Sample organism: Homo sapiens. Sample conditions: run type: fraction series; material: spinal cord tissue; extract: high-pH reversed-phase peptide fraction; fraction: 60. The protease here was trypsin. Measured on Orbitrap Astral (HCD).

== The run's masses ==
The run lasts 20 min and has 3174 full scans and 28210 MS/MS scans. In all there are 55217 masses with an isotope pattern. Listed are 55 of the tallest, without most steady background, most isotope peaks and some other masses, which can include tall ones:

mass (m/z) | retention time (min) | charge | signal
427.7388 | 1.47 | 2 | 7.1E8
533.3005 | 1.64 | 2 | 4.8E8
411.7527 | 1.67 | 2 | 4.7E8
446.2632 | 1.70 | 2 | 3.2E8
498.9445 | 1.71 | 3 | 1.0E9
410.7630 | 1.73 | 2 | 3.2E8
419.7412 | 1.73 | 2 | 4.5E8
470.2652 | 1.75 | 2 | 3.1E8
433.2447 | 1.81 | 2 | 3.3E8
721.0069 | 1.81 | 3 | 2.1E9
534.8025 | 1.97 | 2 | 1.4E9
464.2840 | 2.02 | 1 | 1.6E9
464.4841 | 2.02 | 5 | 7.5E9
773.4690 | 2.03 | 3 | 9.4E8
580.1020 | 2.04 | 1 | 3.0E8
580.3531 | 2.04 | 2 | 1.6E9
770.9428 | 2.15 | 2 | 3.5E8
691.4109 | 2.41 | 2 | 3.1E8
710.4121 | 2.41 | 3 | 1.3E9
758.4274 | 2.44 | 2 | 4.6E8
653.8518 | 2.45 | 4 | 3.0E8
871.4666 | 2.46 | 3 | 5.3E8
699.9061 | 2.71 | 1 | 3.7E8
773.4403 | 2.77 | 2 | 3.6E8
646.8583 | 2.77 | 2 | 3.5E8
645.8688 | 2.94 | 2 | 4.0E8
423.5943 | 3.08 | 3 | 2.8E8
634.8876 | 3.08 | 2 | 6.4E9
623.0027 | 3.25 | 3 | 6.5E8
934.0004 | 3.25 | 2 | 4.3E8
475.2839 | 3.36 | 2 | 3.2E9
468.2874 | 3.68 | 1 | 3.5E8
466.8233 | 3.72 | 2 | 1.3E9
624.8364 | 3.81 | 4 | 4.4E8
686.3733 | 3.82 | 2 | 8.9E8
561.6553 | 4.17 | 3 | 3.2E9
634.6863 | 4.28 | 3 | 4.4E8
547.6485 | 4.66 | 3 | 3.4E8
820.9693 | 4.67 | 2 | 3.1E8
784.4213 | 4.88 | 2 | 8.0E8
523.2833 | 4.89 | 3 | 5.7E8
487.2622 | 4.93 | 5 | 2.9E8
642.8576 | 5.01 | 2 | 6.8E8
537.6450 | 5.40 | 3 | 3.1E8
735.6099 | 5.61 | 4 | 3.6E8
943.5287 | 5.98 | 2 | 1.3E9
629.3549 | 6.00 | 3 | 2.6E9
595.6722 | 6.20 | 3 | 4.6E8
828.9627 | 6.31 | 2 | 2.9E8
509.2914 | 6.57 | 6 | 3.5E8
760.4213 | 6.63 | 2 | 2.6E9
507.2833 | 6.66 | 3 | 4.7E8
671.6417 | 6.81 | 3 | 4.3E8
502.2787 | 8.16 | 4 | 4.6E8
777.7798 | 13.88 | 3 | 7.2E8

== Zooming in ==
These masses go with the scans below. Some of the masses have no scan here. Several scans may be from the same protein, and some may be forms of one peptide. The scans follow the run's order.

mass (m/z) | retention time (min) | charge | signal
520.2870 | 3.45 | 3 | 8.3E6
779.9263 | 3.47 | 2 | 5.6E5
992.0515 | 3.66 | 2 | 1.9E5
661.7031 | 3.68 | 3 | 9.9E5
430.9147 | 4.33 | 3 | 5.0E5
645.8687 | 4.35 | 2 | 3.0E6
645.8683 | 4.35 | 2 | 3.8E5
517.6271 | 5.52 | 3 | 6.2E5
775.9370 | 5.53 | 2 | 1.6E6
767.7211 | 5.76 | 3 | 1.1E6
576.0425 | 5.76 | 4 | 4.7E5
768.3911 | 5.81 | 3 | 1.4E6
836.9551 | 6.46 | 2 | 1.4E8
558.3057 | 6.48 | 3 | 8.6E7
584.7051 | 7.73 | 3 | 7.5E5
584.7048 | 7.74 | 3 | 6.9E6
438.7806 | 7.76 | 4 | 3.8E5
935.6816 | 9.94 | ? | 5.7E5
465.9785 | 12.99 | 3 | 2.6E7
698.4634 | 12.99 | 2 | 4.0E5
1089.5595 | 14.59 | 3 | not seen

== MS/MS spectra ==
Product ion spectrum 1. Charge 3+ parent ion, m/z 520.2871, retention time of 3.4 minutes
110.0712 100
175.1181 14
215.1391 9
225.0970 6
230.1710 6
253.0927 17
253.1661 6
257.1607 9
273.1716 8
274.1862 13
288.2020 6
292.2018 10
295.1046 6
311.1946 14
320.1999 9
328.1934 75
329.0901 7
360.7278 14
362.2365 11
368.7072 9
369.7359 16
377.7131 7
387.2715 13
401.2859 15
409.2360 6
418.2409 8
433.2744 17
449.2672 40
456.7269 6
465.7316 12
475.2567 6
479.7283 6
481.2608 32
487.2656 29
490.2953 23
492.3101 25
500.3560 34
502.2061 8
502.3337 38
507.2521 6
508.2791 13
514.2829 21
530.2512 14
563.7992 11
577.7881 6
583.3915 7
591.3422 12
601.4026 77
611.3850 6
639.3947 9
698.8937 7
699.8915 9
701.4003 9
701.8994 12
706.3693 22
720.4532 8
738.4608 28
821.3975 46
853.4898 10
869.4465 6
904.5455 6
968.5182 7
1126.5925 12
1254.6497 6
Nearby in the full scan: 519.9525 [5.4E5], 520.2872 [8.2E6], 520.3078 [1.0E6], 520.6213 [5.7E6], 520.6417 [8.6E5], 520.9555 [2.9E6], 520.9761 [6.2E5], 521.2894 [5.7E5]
Putative peptide: (tmtpro)-GAGTDDHTLIRV
Probability: 99%
Alternatives: none found
Fragment matches: 110.0712: imm. H; 215.1391: int(TL); 225.0970: int(DH-CO); 253.0927: int(DH); 257.1607: y2-NH3; 274.1862: y2; 292.2018: y5-H2O++; 360.7278: y6-H2O++; 362.2365: b1; 369.7359: y6++; 387.2715: y3; 418.2409: y7-H2O++; 433.2744: b2; 479.7283: b7++; 490.2953: b3; 500.3560: y4; 514.2829: parent-H2O+++; 530.2512: b8++; 563.7992: y10++; 577.7881: b9-H2O++; 583.3915: y5-H2O; 591.3422: b4; 601.4026: y5; 706.3693: b5; 720.4532: y6-H2O; 738.4608: y6; 821.3975: b6; 853.4898: y7; 968.5182: y8; 1126.5925: y10

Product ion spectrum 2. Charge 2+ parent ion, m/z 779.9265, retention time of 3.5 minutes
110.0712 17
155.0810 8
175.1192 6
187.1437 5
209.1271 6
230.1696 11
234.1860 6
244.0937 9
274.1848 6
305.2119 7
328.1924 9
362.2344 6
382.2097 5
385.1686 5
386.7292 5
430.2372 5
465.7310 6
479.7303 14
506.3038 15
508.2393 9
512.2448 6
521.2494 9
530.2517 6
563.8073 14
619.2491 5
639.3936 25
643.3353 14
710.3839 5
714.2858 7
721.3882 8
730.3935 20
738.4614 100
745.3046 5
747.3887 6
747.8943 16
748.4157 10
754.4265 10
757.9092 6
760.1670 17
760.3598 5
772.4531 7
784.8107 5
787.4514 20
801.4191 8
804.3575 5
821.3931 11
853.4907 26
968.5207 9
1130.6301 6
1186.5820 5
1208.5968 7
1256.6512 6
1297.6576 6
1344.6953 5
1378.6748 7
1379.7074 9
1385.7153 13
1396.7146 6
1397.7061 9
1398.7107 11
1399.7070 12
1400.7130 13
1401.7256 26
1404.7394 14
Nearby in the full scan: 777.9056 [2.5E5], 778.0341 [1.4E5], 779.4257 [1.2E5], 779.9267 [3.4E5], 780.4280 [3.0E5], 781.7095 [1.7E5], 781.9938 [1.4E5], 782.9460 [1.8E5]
The same neutral mass as scan 1, at another charge and at about the same time. Recurring here: that scan's b6, b7++, b8++, y2, y6, y7, y8 and y10++.
Putative peptide: (tmtpro)-GAGTDDHTLIRV
Probability: 99%
Alternatives: none found
Fragment matches: 110.0712: imm. H; 274.1848: y2; 305.2119: whole tag; 362.2344: b1; 479.7303: b7++; 521.2494: b8-H2O++; 530.2517: b8++; 563.8073: y10++; 643.3353: b10++; 721.3882: b11++; 738.4614: y6; 821.3931: b6; 853.4907: y7; 968.5207: y8

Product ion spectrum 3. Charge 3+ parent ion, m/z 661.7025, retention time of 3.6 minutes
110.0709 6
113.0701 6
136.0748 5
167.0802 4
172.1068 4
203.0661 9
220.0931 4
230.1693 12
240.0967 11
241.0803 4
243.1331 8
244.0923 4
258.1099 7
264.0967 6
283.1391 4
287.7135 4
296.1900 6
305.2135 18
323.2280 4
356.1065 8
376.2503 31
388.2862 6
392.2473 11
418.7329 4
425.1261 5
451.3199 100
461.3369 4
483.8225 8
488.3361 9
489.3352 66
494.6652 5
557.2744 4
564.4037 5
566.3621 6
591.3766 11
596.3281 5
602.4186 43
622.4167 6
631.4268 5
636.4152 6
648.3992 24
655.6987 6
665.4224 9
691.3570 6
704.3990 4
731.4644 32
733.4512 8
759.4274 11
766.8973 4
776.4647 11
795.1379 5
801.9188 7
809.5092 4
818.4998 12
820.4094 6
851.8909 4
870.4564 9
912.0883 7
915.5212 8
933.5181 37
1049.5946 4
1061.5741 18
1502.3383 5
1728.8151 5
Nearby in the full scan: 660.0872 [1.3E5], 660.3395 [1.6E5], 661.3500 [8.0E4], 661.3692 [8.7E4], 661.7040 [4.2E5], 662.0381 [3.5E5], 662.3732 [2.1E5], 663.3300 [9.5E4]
Putative peptide: (tmtpro)-AIIESDQEQGR(cit)K(tmtpro)
Probability: 90%
Alternatives: none found
Fragment matches: 203.0661: int(SD); 240.0967: int(QE-H2O); 243.1331: int(IE); 244.0923: int(DQ); 258.1099: int(QE); 296.1900: y2-NH3++; 305.2135: whole tag; 376.2503: b1; 451.3199: y1; 461.3369: a2; 489.3352: b2; 591.3766: y2-NH3; 602.4186: b3; 648.3992: y3-NH3; 655.6987: parent-H2O+++; 665.4224: y3; 691.3570: y9++; 731.4644: b4; 766.8973: b11++; 776.4647: y4-NH3; 818.4998: b5; 915.5212: b6-H2O; 933.5181: b6; 1061.5741: b7

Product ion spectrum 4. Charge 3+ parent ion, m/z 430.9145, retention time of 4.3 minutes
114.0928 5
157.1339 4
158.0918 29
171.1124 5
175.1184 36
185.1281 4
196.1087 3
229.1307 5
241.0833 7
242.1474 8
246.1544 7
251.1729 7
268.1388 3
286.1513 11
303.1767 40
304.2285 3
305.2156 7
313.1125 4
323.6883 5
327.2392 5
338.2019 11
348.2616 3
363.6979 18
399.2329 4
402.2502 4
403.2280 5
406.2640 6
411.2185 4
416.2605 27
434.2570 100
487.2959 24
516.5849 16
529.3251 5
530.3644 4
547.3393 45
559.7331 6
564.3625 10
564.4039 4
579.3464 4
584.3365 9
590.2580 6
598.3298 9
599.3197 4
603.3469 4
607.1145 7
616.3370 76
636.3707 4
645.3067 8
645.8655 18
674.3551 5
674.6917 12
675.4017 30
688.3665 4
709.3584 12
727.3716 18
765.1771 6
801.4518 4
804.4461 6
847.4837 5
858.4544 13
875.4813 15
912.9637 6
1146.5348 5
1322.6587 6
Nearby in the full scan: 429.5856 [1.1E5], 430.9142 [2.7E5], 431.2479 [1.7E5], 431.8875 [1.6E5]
Putative peptide: (tmtpro)-ELQEALGAR
Probability: 99%
Alternatives: none found
Fragment matches: 157.1339: int(AL-CO); 158.0918: y1-NH3; 171.1124: int(LG); 175.1184: y1; 185.1281: int(AL); 229.1307: y2-NH3; 242.1474: int(LQ); 246.1544: y2; 286.1513: y3-NH3; 303.1767: y3; 305.2156: whole tag; 363.6979: y7-H2O++; 399.2329: y4-NH3; 406.2640: a1; 416.2605: y4; 434.2570: b1; 487.2959: y5; 529.3251: b2-H2O; 547.3393: b2; 598.3298: y6-H2O; 599.3197: y6-NH3; 616.3370: y6; 645.8655: parent++; 675.4017: b3; 727.3716: y7-NH3; 804.4461: b4; 847.4837: a5; 858.4544: b5-NH3; 875.4813: b5

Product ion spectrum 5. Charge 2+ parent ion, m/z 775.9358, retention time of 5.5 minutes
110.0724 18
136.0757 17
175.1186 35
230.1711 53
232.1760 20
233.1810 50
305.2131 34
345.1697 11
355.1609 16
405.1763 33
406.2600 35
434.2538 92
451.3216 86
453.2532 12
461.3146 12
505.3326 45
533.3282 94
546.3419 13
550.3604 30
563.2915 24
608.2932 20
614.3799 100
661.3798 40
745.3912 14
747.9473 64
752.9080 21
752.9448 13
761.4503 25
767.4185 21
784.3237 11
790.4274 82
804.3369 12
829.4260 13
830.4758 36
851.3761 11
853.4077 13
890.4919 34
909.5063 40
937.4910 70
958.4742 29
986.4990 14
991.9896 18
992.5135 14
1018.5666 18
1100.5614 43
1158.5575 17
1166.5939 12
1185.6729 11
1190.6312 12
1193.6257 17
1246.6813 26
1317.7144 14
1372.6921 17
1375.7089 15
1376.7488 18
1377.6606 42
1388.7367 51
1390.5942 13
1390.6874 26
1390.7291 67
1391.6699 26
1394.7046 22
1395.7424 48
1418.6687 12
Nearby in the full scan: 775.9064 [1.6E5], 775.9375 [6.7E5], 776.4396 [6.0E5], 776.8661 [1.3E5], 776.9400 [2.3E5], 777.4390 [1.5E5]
Putative peptide: (tmtpro)-EVQEFYK(tmtpro)
Probability: 99%
Alternatives: none found
Fragment matches: 136.0757: imm. Y; 305.2131: whole tag; 405.1763: int(QEF); 406.2600: a1; 434.2538: b1; 451.3216: y1; 505.3326: a2; 533.3282: b2; 614.3799: y2; 661.3798: b3; 761.4503: y3; 767.4185: parent-NH3++; 790.4274: b4; 890.4919: y4; 937.4910: b5; 1018.5666: y5; 1100.5614: b6

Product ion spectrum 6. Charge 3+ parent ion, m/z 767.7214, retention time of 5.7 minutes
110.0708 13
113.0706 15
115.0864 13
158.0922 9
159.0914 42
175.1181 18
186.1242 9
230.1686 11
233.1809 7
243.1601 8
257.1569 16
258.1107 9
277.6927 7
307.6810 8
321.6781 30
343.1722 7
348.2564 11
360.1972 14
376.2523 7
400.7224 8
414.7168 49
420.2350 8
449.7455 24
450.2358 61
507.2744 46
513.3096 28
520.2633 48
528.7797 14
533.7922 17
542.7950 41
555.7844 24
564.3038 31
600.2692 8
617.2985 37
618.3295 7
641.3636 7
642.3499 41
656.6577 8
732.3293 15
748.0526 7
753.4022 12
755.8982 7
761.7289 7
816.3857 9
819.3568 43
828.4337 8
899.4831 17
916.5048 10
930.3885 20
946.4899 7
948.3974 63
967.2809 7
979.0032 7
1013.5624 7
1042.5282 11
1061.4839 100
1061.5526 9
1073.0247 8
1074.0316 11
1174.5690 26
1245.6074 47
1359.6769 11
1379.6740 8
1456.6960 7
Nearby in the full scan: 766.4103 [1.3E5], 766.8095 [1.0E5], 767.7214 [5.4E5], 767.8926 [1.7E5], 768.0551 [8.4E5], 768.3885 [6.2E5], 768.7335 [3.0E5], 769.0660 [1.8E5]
Putative peptide: (tmtpro)-AHEWAR(cit)AIIESDQEQGR
Probability: 90%
Alternatives: none found
Fragment matches: 110.0708: imm. H; 158.0922: y1-NH3; 159.0914: imm. W; 175.1181: y1; 257.1569: b2++; 321.6781: b3++; 343.1722: y3-NH3; 348.2564: a1; 360.1972: y3; 376.2523: b1; 414.7168: b4++; 450.2358: b5++; 513.3096: b2; 520.2633: b6-NH3++; 528.7797: b6++; 555.7844: b7-NH3++; 564.3038: b7++; 600.2692: y5-NH3; 617.2985: y5; 642.3499: b3; 732.3293: y6; 761.7289: parent-H2O+++; 819.3568: y7; 828.4337: b4; 899.4831: b5; 930.3885: y8-H2O; 948.3974: y8; 1061.4839: y9; 1174.5690: y10; 1245.6074: y11; 1456.6960: y13-NH3

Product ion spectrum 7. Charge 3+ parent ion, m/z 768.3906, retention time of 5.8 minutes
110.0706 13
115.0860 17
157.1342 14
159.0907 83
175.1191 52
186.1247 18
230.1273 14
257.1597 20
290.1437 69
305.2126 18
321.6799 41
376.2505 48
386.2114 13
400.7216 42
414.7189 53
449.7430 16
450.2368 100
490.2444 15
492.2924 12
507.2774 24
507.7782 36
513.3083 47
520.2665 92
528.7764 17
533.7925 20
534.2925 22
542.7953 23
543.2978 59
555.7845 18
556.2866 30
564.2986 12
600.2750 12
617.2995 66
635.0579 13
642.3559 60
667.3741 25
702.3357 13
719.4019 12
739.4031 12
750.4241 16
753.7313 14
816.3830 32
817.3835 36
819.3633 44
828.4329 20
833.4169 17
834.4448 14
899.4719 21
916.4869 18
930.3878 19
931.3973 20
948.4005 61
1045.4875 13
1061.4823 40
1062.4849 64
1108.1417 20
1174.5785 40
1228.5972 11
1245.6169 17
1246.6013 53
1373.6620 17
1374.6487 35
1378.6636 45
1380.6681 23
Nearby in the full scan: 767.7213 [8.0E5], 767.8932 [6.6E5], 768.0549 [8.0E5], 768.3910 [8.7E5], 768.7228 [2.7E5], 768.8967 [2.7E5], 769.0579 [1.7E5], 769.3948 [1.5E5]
Putative peptide: (tmtpro)-AHEWARAIIESDQEQGR with an M+3 precursor
Probability: 90%
Alternatives: none found
Fragment matches: 110.0706: imm. H; 159.0907: imm. W; 175.1191: y1; 257.1597: b2++; 305.2126: whole tag; 321.6799: b3++; 376.2505: b1; 414.7189: b4++; 450.2368: b5++; 513.3083: b2; 600.2750: y5-NH3; 617.2995: y5; 642.3559: b3; 819.3633: y7; 828.4329: b4; 899.4719: b5; 930.3878: y8-H2O; 931.3973: y8-H2O M+1; 948.4005: y8; 1061.4823: y9; 1062.4849: y9 M+1; 1174.5785: y10; 1228.5972: y11-NH3; 1245.6169: y11

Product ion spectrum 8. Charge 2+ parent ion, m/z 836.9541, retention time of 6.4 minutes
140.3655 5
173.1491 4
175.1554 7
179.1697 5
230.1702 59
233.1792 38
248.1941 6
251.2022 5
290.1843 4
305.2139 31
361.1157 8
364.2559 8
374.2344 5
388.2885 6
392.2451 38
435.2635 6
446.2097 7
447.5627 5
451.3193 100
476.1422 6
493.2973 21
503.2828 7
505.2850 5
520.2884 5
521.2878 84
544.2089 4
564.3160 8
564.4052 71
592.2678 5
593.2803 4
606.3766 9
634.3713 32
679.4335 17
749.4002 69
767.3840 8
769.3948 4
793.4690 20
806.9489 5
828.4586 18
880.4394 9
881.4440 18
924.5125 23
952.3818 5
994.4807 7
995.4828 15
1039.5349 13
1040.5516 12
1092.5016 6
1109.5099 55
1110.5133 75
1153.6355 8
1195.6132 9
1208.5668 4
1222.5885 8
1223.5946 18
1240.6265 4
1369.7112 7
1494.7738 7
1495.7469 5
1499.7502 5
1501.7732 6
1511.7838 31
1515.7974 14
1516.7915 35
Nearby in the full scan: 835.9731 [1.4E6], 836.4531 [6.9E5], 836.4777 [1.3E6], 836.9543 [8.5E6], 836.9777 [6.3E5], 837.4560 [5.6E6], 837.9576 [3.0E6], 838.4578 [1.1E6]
Putative peptide: (tmtpro)-SEIDMNDIK(tmtpro)
Probability: 99%
Alternatives: none found
Fragment matches: 305.2139: whole tag; 361.1157: int(DMN); 392.2451: b1; 451.3193: y1; 476.1422: int(DMND); 493.2973: a2; 503.2828: b2-H2O; 521.2878: b2; 564.4052: y2; 606.3766: a3; 634.3713: b3; 679.4335: y3; 749.4002: b4; 793.4690: y4; 880.4394: b5; 924.5125: y5; 994.4807: b6; 1039.5349: y6; 1109.5099: b7; 1110.5133: b7 M+1; 1222.5885: b8

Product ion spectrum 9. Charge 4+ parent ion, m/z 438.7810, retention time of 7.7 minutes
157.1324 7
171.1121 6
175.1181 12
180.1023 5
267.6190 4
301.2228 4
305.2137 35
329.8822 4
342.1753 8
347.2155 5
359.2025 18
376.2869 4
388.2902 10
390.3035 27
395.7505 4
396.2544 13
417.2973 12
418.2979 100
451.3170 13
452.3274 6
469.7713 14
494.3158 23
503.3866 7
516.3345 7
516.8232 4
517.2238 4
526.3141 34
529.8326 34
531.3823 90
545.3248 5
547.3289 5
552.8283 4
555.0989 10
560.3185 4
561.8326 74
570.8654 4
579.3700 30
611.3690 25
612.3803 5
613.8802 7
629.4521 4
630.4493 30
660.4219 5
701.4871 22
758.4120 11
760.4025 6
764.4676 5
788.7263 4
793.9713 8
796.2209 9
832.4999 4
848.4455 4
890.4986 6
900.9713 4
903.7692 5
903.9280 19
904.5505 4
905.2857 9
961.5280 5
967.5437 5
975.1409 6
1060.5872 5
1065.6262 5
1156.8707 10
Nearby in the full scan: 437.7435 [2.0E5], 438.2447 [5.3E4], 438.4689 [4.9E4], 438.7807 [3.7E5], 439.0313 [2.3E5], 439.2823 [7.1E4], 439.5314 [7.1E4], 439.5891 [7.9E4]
Putative peptide: (tmtpro)-LIVALM(ox)K(tmtpro)PSR
Probability: 99%
Alternatives: none found
Fragment matches: 171.1121: int(VA); 175.1181: y1; 180.1023: y3++; 305.2137: whole tag; 342.1753: y3-NH3; 359.2025: y3; 390.3035: a1; 396.2544: y4++; 418.2979: b1; 469.7713: y5++; 494.3158: y6-CH4SO++; 503.3866: a2; 526.3141: y6++; 529.8326: y7-CH4SO++; 531.3823: b2; 552.8283: y7-H2O++; 561.8326: y7++; 579.3700: y8-CH4SO++; 611.3690: y8++; 630.4493: b3; 701.4871: b4; 764.4676: int(ALM(ox)K(tmtpro))

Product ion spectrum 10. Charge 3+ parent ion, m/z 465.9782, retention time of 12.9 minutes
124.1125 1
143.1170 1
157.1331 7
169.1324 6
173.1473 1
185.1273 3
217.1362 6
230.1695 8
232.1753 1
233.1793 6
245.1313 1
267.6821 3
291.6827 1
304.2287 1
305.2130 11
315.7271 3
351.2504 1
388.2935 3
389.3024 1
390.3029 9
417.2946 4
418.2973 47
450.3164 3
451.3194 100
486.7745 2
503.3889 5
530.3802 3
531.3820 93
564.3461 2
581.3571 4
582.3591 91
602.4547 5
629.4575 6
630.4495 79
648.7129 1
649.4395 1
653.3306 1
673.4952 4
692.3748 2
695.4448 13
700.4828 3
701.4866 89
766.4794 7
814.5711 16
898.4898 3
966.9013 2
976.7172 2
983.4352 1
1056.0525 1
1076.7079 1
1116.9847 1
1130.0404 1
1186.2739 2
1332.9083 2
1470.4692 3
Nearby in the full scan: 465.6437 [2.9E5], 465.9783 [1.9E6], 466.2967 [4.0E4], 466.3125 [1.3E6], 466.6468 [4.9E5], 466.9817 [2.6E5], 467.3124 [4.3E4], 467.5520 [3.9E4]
Compared with scan 9, this peptide measures about 356.18 Da lighter. Recurring here: that scan's b1, b2, b3 and b4. Shifted by that mass, divided by the ion's charge: that scan's y5++ to 291.6827 (y2++ here).
Putative peptide: (tmtpro)-LIVALMK(tmtpro)
Probability: 90%
Alternatives: (tmtpro)-ILVAIMK(tmtpro) [5%]
Leucine and isoleucine cannot be told apart here.
Fragment matches (first sequence): 157.1331: int(AL-CO); 185.1273: int(AL); 217.1362: int(LM-CO); 245.1313: int(LM); 291.6827: y2++; 305.2130: whole tag; 390.3029: a1; 418.2973: b1; 451.3194: y1; 503.3889: a2; 531.3820: b2; 564.3461: y2-H2O; 582.3591: y2; 602.4547: a3; 630.4495: b3; 673.4952: a4; 695.4448: y3; 701.4866: b4; 766.4794: y4; 814.5711: b5

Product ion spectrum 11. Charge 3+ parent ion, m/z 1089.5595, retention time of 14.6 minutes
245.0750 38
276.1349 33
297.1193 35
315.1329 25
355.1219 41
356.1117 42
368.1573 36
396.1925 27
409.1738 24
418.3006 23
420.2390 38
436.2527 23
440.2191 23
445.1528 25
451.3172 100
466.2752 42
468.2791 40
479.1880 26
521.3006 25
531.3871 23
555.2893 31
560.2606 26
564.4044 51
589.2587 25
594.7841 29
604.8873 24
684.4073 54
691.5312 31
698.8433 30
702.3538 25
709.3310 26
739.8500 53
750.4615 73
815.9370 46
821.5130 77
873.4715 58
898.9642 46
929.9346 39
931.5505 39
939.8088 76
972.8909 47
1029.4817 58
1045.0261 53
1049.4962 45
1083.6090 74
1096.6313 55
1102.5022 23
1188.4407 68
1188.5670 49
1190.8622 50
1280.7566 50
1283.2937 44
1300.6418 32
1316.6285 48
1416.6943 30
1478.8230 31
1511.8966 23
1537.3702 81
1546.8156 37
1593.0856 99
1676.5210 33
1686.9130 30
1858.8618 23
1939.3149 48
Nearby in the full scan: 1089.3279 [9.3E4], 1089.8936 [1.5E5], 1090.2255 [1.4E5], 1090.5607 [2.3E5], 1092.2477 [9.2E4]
Putative peptide: (tmtpro)-DPDAGIDEAQVEQDAQALFQAGELK(tmtpro)
Probability: 90%
Alternatives: none found
Fragment matches: 420.2390: b1; 451.3172: y1; 466.2752: y6-H2O++; 564.4044: y2; 750.4615: y4; 821.5130: y5; 873.4715: b6; 931.5505: y6-H2O; 1096.6313: y7; 1188.5670: b9; 1280.7566: y9; 1316.6285: b10; 1858.8618: b15

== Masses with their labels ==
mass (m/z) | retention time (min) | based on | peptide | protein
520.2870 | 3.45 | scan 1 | (tmtpro)-GAGTDDHTLIRV | ANXA5
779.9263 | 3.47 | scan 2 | (tmtpro)-GAGTDDHTLIRV | ANXA5
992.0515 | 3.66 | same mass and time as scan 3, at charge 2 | (tmtpro)-AIIESDQEQGR(cit)K(tmtpro) | SCRN1
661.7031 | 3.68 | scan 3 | (tmtpro)-AIIESDQEQGR(cit)K(tmtpro) | SCRN1
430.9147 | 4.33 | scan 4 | (tmtpro)-ELQEALGAR | SYNM
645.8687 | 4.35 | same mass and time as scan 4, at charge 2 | (tmtpro)-ELQEALGAR | SYNM
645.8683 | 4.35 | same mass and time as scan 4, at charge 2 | (tmtpro)-ELQEALGAR | SYNM
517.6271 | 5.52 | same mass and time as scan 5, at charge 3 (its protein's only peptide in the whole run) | (tmtpro)-EVQEFYK(tmtpro) | CD9 (rests on one peptide)
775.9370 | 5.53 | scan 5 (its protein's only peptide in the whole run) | (tmtpro)-EVQEFYK(tmtpro) | CD9 (rests on one peptide)
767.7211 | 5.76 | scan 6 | (tmtpro)-AHEWAR(cit)AIIESDQEQGR | SCRN1
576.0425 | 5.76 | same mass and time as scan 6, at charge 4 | (tmtpro)-AHEWAR(cit)AIIESDQEQGR | SCRN1
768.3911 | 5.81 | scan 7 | (tmtpro)-AHEWARAIIESDQEQGR with an M+3 precursor | SCRN1
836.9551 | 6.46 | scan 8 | (tmtpro)-SEIDMNDIK(tmtpro) | ANXA1
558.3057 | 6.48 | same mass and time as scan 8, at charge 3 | (tmtpro)-SEIDMNDIK(tmtpro) | ANXA1
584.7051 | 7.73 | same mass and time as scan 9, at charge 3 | (tmtpro)-LIVALM(ox)K(tmtpro)PSR | ANXA5
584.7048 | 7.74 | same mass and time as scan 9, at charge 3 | (tmtpro)-LIVALM(ox)K(tmtpro)PSR | ANXA5
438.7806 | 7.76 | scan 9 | (tmtpro)-LIVALM(ox)K(tmtpro)PSR | ANXA5
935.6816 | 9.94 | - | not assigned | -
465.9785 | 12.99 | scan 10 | (tmtpro)-LIVALMK(tmtpro) | ANXA5 (or a close relative)
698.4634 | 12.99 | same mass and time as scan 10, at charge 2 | (tmtpro)-LIVALMK(tmtpro) | ANXA5 (or a close relative)
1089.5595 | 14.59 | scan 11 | (tmtpro)-DPDAGIDEAQVEQDAQALFQAGELK(tmtpro) | ANXA5

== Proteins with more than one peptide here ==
- Scans 1, 2, 9, 10 and 11: 4 peptides of Annexin A5 (ANXA5, P08758). These scans cover residues 80-89, 162-186 and 261-272 of its 320 residues. 1 of the peptides could also come from a close relative.
- Scans 3, 6 and 7: 2 peptides of Secernin-1 (SCRN1, Q12765). These scans cover residues 350-367 of its 414 residues.